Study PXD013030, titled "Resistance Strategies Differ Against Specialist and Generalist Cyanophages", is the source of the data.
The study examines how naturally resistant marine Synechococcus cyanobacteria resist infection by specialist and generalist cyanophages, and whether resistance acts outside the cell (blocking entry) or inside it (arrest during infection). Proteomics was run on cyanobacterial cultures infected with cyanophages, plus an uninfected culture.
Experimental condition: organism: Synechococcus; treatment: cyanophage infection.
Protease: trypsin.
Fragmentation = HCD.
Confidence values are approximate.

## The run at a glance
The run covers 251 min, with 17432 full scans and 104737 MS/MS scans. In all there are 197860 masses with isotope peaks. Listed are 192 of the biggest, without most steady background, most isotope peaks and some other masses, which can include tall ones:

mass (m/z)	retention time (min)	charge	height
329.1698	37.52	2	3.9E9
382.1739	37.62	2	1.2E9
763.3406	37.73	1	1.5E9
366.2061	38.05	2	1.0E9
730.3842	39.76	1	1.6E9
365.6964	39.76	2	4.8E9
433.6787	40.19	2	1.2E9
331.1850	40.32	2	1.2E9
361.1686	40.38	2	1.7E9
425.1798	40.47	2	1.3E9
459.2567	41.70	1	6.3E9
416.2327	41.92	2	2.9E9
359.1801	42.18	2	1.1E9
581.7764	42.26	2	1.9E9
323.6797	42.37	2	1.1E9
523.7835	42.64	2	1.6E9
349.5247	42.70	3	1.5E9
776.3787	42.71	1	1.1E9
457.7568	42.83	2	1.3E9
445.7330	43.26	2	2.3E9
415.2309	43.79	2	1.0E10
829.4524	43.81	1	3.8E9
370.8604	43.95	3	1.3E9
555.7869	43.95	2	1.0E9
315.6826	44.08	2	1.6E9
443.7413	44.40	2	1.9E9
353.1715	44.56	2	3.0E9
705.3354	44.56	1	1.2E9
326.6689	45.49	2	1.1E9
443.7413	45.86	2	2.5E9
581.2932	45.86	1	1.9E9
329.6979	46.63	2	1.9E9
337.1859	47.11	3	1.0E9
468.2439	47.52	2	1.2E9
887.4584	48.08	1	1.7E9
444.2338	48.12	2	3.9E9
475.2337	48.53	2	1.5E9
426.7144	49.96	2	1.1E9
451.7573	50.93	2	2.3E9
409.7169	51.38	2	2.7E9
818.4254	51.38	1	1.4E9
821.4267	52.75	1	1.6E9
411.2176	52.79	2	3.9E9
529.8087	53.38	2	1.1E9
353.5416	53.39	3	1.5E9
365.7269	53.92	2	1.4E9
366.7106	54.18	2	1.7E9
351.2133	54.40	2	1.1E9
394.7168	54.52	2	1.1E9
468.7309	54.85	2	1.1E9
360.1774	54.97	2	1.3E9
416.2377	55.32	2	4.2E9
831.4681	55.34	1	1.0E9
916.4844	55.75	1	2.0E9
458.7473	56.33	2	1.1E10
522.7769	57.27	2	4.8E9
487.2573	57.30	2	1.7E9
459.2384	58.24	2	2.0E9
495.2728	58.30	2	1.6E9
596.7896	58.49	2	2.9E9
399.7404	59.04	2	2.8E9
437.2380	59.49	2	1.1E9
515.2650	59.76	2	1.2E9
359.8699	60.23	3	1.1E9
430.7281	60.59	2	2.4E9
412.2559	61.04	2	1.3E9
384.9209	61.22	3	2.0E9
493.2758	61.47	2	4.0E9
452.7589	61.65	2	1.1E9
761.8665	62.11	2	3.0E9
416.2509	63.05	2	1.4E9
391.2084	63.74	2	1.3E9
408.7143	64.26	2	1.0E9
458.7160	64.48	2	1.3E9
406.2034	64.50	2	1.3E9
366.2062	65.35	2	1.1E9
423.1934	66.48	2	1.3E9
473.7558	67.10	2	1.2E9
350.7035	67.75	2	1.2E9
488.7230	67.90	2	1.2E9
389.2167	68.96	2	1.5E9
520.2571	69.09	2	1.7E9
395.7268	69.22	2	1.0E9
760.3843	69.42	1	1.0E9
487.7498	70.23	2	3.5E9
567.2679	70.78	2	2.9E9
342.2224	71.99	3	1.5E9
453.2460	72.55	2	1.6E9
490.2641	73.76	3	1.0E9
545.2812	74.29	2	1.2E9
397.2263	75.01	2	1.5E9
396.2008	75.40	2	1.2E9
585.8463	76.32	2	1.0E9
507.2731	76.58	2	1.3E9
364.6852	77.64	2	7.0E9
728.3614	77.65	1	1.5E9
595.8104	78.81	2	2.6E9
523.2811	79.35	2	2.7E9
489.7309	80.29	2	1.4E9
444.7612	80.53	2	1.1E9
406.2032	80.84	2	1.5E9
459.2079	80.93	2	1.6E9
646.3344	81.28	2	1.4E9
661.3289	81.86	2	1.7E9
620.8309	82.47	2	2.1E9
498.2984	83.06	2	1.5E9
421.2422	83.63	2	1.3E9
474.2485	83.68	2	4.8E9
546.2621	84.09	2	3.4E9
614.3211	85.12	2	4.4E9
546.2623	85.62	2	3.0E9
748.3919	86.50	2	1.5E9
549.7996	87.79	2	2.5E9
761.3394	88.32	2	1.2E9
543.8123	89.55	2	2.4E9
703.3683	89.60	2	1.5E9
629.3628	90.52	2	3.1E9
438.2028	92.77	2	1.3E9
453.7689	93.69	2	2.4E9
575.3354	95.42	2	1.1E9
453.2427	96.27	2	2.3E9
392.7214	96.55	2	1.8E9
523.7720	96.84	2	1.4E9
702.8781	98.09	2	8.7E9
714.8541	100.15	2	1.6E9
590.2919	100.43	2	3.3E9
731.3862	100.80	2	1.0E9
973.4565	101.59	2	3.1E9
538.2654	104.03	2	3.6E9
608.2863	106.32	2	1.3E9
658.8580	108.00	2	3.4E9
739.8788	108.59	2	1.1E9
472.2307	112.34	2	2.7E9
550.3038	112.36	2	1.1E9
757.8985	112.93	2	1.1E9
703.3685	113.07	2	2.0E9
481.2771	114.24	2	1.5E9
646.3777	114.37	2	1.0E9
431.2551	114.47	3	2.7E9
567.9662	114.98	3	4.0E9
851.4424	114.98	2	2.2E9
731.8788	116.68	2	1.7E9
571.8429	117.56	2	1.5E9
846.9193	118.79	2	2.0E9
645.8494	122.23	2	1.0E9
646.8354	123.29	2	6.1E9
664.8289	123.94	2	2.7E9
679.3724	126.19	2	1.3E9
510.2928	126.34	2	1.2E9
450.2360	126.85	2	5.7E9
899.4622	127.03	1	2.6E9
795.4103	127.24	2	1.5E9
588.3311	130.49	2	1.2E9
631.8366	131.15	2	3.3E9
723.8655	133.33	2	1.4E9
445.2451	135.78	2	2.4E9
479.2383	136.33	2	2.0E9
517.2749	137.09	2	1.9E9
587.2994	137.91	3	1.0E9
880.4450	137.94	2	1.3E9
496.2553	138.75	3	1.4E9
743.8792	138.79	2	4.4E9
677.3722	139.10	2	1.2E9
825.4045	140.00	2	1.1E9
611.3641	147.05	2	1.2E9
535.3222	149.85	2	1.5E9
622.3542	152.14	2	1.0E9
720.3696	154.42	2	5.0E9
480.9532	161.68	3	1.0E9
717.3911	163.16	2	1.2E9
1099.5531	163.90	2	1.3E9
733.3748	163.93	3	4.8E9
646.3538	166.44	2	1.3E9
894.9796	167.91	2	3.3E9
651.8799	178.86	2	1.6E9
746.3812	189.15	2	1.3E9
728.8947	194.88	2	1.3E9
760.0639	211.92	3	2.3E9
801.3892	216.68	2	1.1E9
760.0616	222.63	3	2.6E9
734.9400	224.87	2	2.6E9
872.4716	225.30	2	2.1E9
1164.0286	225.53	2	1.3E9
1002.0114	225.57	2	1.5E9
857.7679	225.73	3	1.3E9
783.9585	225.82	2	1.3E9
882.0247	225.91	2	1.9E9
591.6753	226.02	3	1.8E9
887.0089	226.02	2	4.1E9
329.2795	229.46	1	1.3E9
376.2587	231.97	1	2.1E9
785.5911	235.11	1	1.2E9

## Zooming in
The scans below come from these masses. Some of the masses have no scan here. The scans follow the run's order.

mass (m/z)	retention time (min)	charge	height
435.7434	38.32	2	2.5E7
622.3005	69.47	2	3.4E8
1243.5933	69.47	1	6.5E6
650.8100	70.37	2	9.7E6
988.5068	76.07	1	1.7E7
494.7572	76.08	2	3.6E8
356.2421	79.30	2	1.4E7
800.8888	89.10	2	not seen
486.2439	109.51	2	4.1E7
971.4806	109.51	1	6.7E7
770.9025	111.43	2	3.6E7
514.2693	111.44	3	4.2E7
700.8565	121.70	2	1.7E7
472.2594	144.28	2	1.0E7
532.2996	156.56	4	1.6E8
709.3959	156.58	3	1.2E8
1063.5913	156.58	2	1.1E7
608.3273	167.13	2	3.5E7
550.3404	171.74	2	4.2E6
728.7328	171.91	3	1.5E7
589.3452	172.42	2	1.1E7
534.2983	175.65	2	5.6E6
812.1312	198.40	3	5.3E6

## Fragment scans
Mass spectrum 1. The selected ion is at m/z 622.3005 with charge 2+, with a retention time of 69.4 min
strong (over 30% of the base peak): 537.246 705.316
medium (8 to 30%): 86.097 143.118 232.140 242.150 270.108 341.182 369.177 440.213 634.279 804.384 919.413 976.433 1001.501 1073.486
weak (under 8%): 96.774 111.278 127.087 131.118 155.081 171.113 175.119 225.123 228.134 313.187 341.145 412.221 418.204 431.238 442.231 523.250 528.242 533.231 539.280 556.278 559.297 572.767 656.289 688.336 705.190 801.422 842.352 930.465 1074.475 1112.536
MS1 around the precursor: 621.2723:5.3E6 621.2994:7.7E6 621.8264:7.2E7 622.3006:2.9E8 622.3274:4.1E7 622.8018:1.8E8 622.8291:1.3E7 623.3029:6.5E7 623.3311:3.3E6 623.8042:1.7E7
Identified fragments: 127.09 internal-PG-CO, 143.12 a2, 155.08 internal-PG, 171.11 b2, 175.12 y1, 232.14 y2, 270.11 internal-PGD, 341.15 internal-APGD, 369.18 internal-PGDV, 412.22 a5, 418.20 y4, 440.21 b5, 528.24 y11-H2O++, 533.23 y5, 537.25 y11++, 539.28 b6, 572.77 y12++, 634.28 y6, 705.32 y7, 804.38 y8, 919.41 y9, 976.43 y10, 1073.49 y11, 1074.48 y11 13C
Proposed sequence: VAPGDVATDADGR
Match confidence: confident, 99%

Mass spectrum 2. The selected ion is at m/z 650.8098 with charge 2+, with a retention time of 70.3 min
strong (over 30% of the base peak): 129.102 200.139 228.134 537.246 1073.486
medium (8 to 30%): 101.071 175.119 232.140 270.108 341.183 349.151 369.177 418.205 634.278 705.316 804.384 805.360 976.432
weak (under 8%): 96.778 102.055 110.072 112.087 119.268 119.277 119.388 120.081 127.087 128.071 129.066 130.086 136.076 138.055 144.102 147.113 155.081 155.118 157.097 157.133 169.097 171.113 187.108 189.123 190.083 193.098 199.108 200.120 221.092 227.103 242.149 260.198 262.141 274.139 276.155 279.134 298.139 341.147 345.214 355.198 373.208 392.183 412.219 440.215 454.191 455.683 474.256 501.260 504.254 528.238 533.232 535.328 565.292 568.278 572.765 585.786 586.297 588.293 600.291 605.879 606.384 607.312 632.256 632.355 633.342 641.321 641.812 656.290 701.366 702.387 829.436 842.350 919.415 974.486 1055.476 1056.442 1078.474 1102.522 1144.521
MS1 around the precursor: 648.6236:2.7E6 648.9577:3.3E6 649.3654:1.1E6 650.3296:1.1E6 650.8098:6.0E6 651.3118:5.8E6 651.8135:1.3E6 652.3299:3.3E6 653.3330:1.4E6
Against scan 1, this peptide measures about 57.02 Da heavier. The peaks in common include that scan's y6, y7, y8, y9, y10, y11, y11++ and y12++. Moved by the same mass: scan 1's b2 to 228.13.
Identified fragments: 112.09 immonium R-NH3, 127.09 internal-PG-CO, 129.10 a1, 155.08 internal-PG, 157.10 b1, 169.10 internal-AP, 171.11 internal-VA, 175.12 y1, 200.14 a2, 228.13 b2, 232.14 y2, 270.11 internal-PGD, 341.15 internal-APGD, 369.18 internal-PGDV, 418.21 y4, 440.22 internal-PGDVA, 528.24 y11-H2O++, 533.23 y5, 537.25 y11++, 572.77 y12++, 634.28 y6, 705.32 y7, 804.38 y8, 919.42 y9, 976.43 y10, 1055.48 y11-H2O, 1073.49 y11, 1144.52 y12
Proposed sequence: [Carbamidomethyl]-VAPGDVATDADGR
Match confidence: fairly confident, 85%

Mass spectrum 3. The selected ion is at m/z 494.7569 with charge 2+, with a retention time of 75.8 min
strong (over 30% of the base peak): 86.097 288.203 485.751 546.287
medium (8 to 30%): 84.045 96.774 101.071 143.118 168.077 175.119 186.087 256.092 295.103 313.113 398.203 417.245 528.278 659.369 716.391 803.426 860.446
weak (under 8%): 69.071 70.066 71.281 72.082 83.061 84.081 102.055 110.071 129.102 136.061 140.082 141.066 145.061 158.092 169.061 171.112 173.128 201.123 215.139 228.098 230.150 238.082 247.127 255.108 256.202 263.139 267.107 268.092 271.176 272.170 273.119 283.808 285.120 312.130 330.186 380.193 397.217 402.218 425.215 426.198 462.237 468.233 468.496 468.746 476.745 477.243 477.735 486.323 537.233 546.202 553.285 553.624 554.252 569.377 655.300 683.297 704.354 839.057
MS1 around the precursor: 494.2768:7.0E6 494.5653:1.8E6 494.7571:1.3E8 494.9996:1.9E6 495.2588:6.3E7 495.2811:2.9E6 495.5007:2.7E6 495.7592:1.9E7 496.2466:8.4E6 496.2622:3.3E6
Identified fragments: 84.05 immonium E-H2O, 86.10 immonium L/I, 101.07 a1, 102.06 immonium E, 143.12 internal-GI-CO, 145.06 internal-GS, 158.09 a2, 168.08 b2-H2O, 169.06 b2-NH3, 171.11 internal-GI, 175.12 y1, 186.09 b2, 255.11 b3-H2O, 256.09 b3-NH3, 271.18 y2-NH3, 273.12 b3, 288.20 y2, 312.13 b4-H2O, 313.11 b4-NH3, 330.19 y5++, 402.22 y7++, 417.25 y3, 425.22 b5-H2O, 426.20 b5-NH3, 485.75 p-H2O++, 528.28 y4-H2O, 546.29 y4, 554.25 b6-H2O, 659.37 y5, 683.30 b7-H2O, 716.39 y6, 803.43 y7, 860.45 y8
Proposed sequence: QGSGIEELR
Match confidence: confident, 99%

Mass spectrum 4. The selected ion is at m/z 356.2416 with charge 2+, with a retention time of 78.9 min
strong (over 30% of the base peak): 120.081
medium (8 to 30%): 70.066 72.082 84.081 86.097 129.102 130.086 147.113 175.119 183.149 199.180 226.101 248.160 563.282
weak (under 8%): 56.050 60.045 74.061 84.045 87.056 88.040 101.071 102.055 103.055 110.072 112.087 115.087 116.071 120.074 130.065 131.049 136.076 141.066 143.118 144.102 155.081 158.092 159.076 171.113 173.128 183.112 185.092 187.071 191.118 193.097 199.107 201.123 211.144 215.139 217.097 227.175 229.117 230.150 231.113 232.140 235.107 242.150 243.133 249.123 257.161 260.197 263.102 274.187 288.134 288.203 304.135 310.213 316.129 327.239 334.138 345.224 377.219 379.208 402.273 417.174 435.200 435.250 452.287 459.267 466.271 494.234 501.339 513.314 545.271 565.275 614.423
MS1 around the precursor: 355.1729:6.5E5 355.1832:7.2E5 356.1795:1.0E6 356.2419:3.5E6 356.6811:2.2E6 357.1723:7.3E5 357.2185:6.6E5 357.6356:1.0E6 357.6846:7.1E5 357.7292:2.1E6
Identified fragments: 70.07 immonium P, 72.08 immonium V, 84.08 immonium K-NH3, 86.10 immonium L/I, 129.10 y1-H2O, 130.09 y1-NH3, 147.11 y1, 183.15 a2, 211.14 b2, 242.15 internal-VAA, 260.20 y2, 310.21 b3, 402.27 y4, 452.29 b5, 501.34 y5, 614.42 y6
Proposed sequence: PLVAAIK
Match confidence: fairly confident, 90%

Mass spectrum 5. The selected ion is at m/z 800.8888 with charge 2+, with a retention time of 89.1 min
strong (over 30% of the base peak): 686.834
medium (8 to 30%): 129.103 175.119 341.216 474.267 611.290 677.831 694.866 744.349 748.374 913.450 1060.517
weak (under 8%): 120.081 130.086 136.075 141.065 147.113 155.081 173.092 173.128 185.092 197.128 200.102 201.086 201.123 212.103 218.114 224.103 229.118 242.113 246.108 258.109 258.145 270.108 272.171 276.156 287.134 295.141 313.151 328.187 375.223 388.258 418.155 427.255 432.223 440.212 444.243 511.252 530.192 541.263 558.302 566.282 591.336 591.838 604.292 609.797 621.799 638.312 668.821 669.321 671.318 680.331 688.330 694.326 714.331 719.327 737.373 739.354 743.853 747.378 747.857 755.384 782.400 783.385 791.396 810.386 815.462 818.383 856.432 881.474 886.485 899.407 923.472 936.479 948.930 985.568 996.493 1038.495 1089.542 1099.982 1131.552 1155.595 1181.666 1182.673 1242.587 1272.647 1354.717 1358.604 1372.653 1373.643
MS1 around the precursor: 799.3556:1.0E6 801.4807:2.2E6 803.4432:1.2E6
Identified fragments: 120.08 immonium F, 155.08 internal-PG, 175.12 y1, 201.12 a2, 224.10 internal-PGS-H2O, 229.12 b2, 242.11 internal-PGS, 246.11 internal-TGS, 270.11 internal-DPG, 313.15 internal-PGSA, 474.27 y4, 541.26 b6, 566.28 y11++, 609.80 y12++, 638.31 y13++, 677.83 y14-H2O++, 686.83 y14++, 688.33 b7, 737.37 y7-H2O, 744.35 y15++, 755.38 y7, 856.43 y8, 913.45 y9, 1060.52 y10, 1131.55 y11, 1372.65 y14, 1373.64 y14 13C
Proposed sequence: LDPGSAFGTGSHPTTR
Match confidence: tentative, 50%
Other contenders: IDPGSAFGTGSHPTTR (tentative, 50%)
The I/L forms fit the peaks equally well.

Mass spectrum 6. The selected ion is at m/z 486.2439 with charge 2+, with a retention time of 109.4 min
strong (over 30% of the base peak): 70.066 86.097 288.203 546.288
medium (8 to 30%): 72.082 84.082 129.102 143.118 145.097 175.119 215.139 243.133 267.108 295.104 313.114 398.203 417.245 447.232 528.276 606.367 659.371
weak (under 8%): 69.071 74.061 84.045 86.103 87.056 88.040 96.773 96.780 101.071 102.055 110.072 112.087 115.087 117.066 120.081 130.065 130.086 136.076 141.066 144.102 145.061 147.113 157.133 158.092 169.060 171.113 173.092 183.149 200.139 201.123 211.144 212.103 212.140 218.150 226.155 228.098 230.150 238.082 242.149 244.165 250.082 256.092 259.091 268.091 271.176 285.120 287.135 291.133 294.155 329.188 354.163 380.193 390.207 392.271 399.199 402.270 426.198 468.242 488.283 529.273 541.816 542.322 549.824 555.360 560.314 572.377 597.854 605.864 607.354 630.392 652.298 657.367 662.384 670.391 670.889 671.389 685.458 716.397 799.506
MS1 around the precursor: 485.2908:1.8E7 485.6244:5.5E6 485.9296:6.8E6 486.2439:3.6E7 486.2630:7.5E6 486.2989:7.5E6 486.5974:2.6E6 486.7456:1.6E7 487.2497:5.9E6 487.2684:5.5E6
Against scan 3, the neutral mass is about 17.03 Da lighter. Recurring here: scan 3's y1, y2, y3, y4, y5 and y6. Moved by the same mass: scan 3's b2 to 169.06, b3 to 256.09.
Identified fragments: 84.05 a1, 86.10 immonium L/I, 101.07 immonium Q, 102.06 immonium E, 112.09 immonium R-NH3, 117.07 internal-GS-CO, 141.07 a2, 143.12 internal-GI-CO, 145.06 internal-GS, 158.09 y1-NH3, 169.06 b2, 171.11 internal-GI, 175.12 y1, 215.14 internal-IE-CO, 228.10 a3, 238.08 b3-H2O, 243.13 internal-IE, 256.09 b3, 259.09 internal-EE, 271.18 y2-NH3, 285.12 a4, 288.20 y2, 295.10 b4-H2O, 313.11 b4, 398.20 a5, 417.25 y3, 426.20 b5, 528.28 y4-H2O, 529.27 y4-H2O 13C, 546.29 y4, 659.37 y5, 716.40 y6
Proposed sequence: [Gln->pyro-Glu]-QGSGIEELR
Match confidence: confident, 99%

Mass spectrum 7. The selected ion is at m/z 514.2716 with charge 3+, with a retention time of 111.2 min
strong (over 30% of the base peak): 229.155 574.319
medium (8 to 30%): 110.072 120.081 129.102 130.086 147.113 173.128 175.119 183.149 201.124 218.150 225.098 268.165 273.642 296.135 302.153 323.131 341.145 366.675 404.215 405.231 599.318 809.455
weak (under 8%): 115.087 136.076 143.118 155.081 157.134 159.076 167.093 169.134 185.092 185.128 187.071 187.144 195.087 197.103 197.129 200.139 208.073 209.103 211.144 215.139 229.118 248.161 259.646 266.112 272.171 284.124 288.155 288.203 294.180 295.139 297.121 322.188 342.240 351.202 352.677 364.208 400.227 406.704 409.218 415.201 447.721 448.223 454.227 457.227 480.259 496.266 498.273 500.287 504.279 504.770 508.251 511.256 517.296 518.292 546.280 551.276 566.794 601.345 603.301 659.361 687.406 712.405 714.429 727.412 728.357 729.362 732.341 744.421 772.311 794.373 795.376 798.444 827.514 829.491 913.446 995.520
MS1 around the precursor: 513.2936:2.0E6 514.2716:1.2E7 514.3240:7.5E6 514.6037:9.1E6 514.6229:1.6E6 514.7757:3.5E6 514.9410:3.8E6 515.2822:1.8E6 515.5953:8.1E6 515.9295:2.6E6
Identified fragments: 110.07 immonium H, 120.08 immonium F, 129.10 y1-H2O, 130.09 y1-NH3, 147.11 y1, 197.10 a2, 225.10 b2, 266.11 internal-GEP-H2O, 273.64 b5++, 284.12 internal-GEP, 294.18 y2, 296.14 b3, 302.15 b6++, 322.19 internal-HAI, 351.20 y3, 366.68 b7++, 405.23 y7++, 409.22 b4, 415.20 b8++, 480.26 y4-H2O, 498.27 y4, 546.28 b5, 566.79 y10++, 599.32 y5, 603.30 b6, 712.41 y6, 732.34 b7, 809.46 y7, 995.52 y9
Proposed sequence: SHAIHGEPITFGFK
Match confidence: fairly confident, 90%

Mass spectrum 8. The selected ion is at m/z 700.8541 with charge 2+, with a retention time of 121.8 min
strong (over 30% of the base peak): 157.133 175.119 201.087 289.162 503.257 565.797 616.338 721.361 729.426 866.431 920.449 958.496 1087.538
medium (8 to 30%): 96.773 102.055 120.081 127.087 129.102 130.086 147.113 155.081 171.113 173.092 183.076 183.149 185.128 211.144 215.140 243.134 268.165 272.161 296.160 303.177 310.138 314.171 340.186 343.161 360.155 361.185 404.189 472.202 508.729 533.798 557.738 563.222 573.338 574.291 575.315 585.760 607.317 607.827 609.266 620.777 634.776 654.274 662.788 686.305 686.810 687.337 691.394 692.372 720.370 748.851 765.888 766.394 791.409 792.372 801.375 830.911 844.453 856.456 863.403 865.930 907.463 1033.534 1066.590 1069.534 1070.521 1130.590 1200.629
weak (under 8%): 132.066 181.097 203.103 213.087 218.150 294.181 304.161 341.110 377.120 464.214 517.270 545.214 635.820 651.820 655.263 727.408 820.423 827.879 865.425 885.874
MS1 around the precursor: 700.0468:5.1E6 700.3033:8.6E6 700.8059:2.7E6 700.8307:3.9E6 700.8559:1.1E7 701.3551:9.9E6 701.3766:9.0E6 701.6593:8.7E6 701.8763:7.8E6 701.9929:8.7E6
Identified fragments: 102.06 a1, 173.09 a2, 175.12 y1, 183.08 b2-H2O, 201.09 b2, 289.16 y2, 296.16 b3-H2O, 314.17 b3, 343.16 internal-NDL, 404.19 y3, 472.20 internal-LEND, 503.26 y4, 616.34 y5, 654.27 b6-H2O, 655.26 b6-NH3, 729.43 y6, 844.45 y7, 958.50 y8, 1069.53 y9-H2O, 1070.52 y9-NH3, 1087.54 y9, 1200.63 y10
Proposed sequence: EALENDLIVDNR
Match confidence: confident, 99%

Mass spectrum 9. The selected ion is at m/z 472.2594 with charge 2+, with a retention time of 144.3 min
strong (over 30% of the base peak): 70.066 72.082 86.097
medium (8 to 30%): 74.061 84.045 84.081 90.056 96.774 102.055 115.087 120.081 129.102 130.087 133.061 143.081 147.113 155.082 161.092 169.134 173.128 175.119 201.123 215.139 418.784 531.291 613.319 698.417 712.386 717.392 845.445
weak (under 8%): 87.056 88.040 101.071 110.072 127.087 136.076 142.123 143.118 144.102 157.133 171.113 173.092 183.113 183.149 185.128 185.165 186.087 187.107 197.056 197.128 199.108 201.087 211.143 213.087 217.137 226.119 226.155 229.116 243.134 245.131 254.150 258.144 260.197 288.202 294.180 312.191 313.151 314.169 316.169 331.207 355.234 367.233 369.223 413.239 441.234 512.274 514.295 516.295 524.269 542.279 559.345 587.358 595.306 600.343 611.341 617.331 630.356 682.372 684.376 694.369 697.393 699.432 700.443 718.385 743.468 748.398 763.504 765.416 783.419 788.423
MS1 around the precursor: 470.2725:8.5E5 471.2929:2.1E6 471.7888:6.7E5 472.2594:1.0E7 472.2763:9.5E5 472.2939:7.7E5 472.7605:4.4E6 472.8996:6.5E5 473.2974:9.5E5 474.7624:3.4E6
Identified fragments: 70.07 immonium P, 72.08 immonium V, 74.06 a1, 84.05 immonium E-H2O, 86.10 immonium L/I, 90.06 y1, 102.06 immonium E, 143.08 y2-H2O, 161.09 y2, 171.11 a2, 173.09 internal-EA-CO, 183.15 internal-PL-CO, 197.13 internal-LT-H2O, 199.11 b2, 201.09 internal-EA, 211.14 internal-PL, 215.14 internal-LT, 294.18 b3-H2O, 312.19 b3, 413.24 b4, 441.23 internal-PLTE, 512.27 internal-PLTEA, 524.27 b5-H2O, 542.28 b5, 595.31 b6-H2O, 611.34 internal-PLTEAV, 613.32 b6, 694.37 b7-H2O, 712.39 b7, 765.42 b8-H2O, 783.42 b8
Proposed sequence: TPLTEAVAAA
Match confidence: confident, 99%

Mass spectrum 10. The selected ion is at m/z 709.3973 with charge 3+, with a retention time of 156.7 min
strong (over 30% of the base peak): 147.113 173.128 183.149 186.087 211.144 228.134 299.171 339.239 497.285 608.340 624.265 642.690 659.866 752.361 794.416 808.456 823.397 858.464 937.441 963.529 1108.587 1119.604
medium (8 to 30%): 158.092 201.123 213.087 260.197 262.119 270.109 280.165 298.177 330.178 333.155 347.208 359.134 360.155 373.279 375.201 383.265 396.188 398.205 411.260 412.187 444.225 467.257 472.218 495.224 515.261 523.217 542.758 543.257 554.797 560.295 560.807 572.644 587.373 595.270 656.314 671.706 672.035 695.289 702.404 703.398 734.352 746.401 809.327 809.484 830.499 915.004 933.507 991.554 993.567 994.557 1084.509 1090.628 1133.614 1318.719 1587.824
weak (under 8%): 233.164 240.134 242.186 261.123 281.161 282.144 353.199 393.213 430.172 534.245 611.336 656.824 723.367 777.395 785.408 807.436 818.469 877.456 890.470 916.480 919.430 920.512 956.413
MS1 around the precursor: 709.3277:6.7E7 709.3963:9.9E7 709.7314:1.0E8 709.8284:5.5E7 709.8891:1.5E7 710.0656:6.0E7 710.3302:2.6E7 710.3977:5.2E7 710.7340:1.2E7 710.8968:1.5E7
Identified fragments: 147.11 y1, 173.13 a2, 201.12 b2, 242.19 y2-H2O, 260.20 y2, 270.11 internal-PGD, 280.17 b3-H2O, 298.18 b3, 339.24 internal-PIK, 373.28 y3, 383.27 a4, 398.21 internal-KPGD, 411.26 b4, 497.29 y8++, 554.80 y9++, 587.37 y5, 595.27 internal-PGDPID, 608.34 internal-PIKPGD, 611.34 y10++, 642.69 y17+++, 659.87 y11++, 671.71 y18+++, 672.04 y18+++ 13C, 702.40 y6, 703.40 p-H2O+++, 785.41 y14-H2O++, 794.42 y14++, 808.46 b8, 830.50 y7, 858.46 y15++, 877.46 b16++, 915.00 y16++, 963.53 y17++, 993.57 y8, 994.56 y8 13C, 1108.59 y9, 1133.61 b11, 1318.72 y11, 1587.82 y14
Proposed sequence: LSPIKPGDPIDYKDVDLLK
Match confidence: confident, 99%

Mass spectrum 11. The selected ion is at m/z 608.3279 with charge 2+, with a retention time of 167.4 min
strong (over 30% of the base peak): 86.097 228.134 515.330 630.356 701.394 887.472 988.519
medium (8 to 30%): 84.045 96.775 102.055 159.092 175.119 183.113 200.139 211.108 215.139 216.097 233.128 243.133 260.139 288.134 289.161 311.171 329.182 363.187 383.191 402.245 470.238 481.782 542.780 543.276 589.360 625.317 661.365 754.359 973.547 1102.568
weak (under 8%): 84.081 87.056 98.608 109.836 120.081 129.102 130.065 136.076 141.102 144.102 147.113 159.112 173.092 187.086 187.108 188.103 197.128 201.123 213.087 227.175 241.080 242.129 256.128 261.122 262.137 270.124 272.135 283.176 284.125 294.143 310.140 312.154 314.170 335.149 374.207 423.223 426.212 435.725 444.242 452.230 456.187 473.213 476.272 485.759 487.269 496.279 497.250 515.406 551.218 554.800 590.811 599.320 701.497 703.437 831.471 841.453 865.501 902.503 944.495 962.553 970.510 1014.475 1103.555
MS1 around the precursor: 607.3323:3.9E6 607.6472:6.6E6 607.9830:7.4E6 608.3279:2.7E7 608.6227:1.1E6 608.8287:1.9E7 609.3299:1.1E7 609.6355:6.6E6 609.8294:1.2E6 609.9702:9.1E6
Identified fragments: 86.10 immonium L/I, 87.06 immonium N, 159.09 immonium W, 175.12 y1, 188.10 internal-NT-CO, 200.14 a2, 211.11 b2-NH3, 216.10 internal-NT, 227.18 internal-IL, 228.13 b2, 260.14 internal-TW-CO, 270.12 internal-TW-H2O, 272.14 y2-NH3, 288.13 internal-TW, 289.16 y2, 311.17 b3-H2O, 312.15 b3-NH3, 329.18 b3, 402.25 y3, 435.73 y7-NH3++, 444.24 y7++, 473.21 internal-NTWA, 485.76 y8-H2O++, 497.25 b4-H2O, 515.33 y4, 542.78 y9-H2O++, 543.28 y9-NH3++, 599.32 p-H2O++, 630.36 y5, 701.39 y6, 887.47 y7, 970.51 y8-H2O, 988.52 y8, 1102.57 y9, 1103.56 y9 13C
Proposed sequence: LNTWADILNR
Match confidence: leaning, 65%
Other contenders: INTWADIINR (doubtful, 35%)
The I/L forms fit the peaks equally well.

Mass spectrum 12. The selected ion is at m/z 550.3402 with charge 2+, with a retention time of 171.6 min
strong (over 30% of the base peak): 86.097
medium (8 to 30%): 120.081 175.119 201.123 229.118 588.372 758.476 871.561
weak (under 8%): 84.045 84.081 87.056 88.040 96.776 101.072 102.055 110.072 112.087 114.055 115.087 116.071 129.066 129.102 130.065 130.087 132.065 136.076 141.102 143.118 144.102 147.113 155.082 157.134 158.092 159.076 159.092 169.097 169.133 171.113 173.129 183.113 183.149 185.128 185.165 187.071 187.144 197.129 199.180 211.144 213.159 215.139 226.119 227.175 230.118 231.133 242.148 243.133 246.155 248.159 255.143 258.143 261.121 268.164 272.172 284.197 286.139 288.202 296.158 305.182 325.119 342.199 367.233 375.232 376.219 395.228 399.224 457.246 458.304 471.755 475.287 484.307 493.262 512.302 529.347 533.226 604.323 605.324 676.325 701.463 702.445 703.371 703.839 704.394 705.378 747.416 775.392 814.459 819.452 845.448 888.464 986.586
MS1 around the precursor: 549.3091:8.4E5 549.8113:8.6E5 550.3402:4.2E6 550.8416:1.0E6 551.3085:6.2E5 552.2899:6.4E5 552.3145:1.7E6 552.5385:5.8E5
Identified fragments: 84.08 immonium K-NH3, 86.10 immonium L/I, 88.04 immonium D, 101.07 internal-AG-CO, 129.07 internal-AG, 129.10 y1-H2O, 130.09 y1-NH3, 143.12 internal-IG-CO, 147.11 y1, 159.08 internal-GT, 171.11 internal-IG, 185.17 internal-LV-CO, 199.18 internal-LL-CO, 201.12 a2, 213.16 internal-LV, 227.18 internal-LL, 229.12 b2, 230.12 internal-AGT, 231.13 y2-NH3, 248.16 y2, 284.20 internal-IGL, 286.14 internal-DIG, 305.18 y3, 342.20 b3, 376.22 y4, 399.22 b4, 475.29 y5, 588.37 y6, 758.48 y8, 871.56 y9, 986.59 y10
Proposed sequence: LDIGLLVAGTK
Match confidence: confident, 99%

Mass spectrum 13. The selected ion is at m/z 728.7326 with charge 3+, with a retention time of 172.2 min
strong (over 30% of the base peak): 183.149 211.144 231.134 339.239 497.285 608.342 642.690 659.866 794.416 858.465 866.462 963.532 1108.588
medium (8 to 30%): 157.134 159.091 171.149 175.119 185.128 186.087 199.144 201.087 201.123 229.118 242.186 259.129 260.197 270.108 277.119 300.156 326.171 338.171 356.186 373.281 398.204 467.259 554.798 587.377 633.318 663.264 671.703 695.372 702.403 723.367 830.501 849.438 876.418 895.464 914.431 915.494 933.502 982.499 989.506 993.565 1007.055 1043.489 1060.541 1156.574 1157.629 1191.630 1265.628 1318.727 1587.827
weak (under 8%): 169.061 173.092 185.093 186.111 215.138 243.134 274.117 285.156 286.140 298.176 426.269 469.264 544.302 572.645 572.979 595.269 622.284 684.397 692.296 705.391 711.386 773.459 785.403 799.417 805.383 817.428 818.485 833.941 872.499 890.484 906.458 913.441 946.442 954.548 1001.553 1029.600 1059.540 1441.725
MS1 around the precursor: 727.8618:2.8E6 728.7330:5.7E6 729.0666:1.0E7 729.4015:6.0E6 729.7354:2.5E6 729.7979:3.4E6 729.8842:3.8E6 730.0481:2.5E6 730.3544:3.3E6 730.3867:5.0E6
Identified fragments: no ion series assigned
Proposed sequence: unassigned

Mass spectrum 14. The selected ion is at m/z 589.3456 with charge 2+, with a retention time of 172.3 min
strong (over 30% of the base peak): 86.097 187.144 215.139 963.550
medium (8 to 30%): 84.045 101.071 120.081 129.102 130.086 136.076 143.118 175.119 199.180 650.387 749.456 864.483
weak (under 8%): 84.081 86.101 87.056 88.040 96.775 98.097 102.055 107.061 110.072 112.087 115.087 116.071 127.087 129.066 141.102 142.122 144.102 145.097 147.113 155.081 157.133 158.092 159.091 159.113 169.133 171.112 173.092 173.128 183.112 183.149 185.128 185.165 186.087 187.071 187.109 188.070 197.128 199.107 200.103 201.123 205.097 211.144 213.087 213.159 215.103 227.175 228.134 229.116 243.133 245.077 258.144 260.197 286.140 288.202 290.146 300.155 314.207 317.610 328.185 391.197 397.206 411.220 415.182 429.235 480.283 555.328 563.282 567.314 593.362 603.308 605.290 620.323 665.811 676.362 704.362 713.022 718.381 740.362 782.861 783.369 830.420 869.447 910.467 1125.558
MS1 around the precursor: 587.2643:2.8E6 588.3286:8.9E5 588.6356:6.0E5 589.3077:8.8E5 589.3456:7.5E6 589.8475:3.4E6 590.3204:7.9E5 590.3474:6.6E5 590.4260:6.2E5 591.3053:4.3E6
Identified fragments: 84.08 immonium K-NH3, 86.10 immonium L/I, 88.04 immonium D, 129.10 y1-H2O, 130.09 y1-NH3, 136.08 immonium Y, 143.12 internal-GL-CO, 147.11 y1, 171.11 internal-GL, 185.17 internal-LV-CO, 187.11 internal-VD-CO, 187.14 a2, 197.13 b2-H2O, 213.16 internal-LV, 215.10 internal-VD, 215.14 b2, 228.13 internal-GLG, 260.20 y2, 314.21 b3, 328.19 internal-LVD, 391.20 internal-GLGY, 411.22 b4-H2O, 429.24 b4, 480.28 y4, 567.31 b6-H2O, 593.36 y5, 650.39 y6, 749.46 y7, 864.48 y8, 963.55 y9
Proposed sequence: TLVDVGLGYIK
Match confidence: confident, 99%

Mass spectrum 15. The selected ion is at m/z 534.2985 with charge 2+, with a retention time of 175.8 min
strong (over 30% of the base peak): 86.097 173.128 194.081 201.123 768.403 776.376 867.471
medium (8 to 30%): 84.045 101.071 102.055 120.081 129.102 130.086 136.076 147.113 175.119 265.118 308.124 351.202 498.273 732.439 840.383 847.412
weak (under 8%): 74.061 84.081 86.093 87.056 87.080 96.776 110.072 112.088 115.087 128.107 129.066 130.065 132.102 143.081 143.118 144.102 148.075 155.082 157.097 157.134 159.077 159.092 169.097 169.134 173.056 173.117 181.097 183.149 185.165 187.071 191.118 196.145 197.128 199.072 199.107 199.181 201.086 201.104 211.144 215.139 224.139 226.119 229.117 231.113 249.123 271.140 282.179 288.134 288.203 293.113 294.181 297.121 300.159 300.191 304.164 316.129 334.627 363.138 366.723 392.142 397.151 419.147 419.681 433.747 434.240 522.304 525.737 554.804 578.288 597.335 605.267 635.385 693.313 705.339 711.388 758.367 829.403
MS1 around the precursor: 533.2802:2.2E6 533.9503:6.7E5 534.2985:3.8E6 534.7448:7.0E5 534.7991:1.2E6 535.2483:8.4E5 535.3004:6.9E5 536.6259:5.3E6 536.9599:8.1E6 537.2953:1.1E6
Identified fragments: 84.08 immonium K-NH3, 86.10 immonium L/I, 87.06 immonium N, 120.08 immonium F, 129.10 y1-H2O, 130.09 y1-NH3, 147.11 y1, 157.10 internal-VG, 173.13 a2, 201.12 b2, 271.14 internal-VGN, 282.18 b3-H2O, 294.18 y2, 300.19 b3, 304.16 internal-VFG, 351.20 y3, 434.24 y8++, 498.27 y4, 597.34 y5, 711.39 y6, 768.40 y7, 867.47 y8
Proposed sequence: SLVGNVFGFK
Match confidence: leaning, 65%
Other contenders: SIVGNVFGFK (doubtful, 35%)
The I/L forms fit the peaks equally well.

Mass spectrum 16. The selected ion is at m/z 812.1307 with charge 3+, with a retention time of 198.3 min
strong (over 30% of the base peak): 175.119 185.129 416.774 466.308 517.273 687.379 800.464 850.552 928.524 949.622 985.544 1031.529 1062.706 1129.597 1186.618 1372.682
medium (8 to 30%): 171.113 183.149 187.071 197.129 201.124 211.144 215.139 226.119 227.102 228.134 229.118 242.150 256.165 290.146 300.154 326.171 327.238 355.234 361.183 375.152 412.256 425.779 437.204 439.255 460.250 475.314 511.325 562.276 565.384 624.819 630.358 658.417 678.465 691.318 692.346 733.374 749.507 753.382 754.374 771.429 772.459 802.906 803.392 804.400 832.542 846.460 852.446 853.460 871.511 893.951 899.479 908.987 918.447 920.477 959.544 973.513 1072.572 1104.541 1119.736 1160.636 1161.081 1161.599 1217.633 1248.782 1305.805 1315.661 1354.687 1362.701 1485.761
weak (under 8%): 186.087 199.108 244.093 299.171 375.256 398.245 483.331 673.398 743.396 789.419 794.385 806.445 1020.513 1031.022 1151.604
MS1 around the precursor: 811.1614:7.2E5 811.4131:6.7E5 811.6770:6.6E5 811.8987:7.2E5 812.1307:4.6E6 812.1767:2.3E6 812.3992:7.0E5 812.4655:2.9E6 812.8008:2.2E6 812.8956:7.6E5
Identified fragments: 171.11 internal-IG, 175.12 y1, 185.13 internal-IA, 186.09 internal-GGA, 187.07 internal-GE, 197.13 internal-VP, 201.12 internal-TV, 228.13 internal-GIG, 242.15 internal-GAL, 244.09 internal-GEG, 290.15 y2, 299.17 internal-GGAL, 300.15 internal-IGE, 355.23 internal-ALGI, 361.18 y3, 375.26 b7++, 416.77 b8-H2O++, 425.78 b8++, 460.25 y4, 466.31 b4, 475.31 b9++, 517.27 y5, 565.38 b5, 630.36 y6, 673.40 b14-NH3++, 678.47 b6, 687.38 y7, 749.51 b7, 800.46 y8, 832.54 b8-H2O, 850.55 b8, 928.52 y10, 949.62 b9, 985.54 y11, 1062.71 b10, 1072.57 y12, 1119.74 b11, 1129.60 y13, 1186.62 y14, 1315.66 y15, 1372.68 y16, 1485.76 y17
Proposed sequence: LRVPVIATVIGEGGSGGALGIGVADR
Match confidence: confident, 99%

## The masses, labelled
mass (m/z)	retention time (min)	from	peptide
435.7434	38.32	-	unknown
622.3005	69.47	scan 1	VAPGDVATDADGR
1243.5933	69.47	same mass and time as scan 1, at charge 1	VAPGDVATDADGR
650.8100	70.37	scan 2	[Carbamidomethyl]-VAPGDVATDADGR
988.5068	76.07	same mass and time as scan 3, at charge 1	QGSGIEELR
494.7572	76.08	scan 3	QGSGIEELR
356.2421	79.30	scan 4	PLVAAIK
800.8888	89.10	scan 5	LDPGSAFGTGSHPTTR (I or L uncertain)
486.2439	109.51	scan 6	[Gln->pyro-Glu]-QGSGIEELR
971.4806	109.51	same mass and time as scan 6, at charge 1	[Gln->pyro-Glu]-QGSGIEELR
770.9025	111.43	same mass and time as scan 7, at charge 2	SHAIHGEPITFGFK
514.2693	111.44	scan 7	SHAIHGEPITFGFK
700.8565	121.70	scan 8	EALENDLIVDNR
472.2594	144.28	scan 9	TPLTEAVAAA
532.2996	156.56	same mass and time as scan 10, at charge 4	LSPIKPGDPIDYKDVDLLK
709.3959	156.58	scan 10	LSPIKPGDPIDYKDVDLLK
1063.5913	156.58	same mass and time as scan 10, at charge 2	LSPIKPGDPIDYKDVDLLK
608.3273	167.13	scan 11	LNTWADILNR (I or L uncertain)
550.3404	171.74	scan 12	LDIGLLVAGTK
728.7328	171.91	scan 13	unknown
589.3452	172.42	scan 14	TLVDVGLGYIK
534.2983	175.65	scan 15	SLVGNVFGFK (I or L uncertain)
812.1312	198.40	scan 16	LRVPVIATVIGEGGSGGALGIGVADR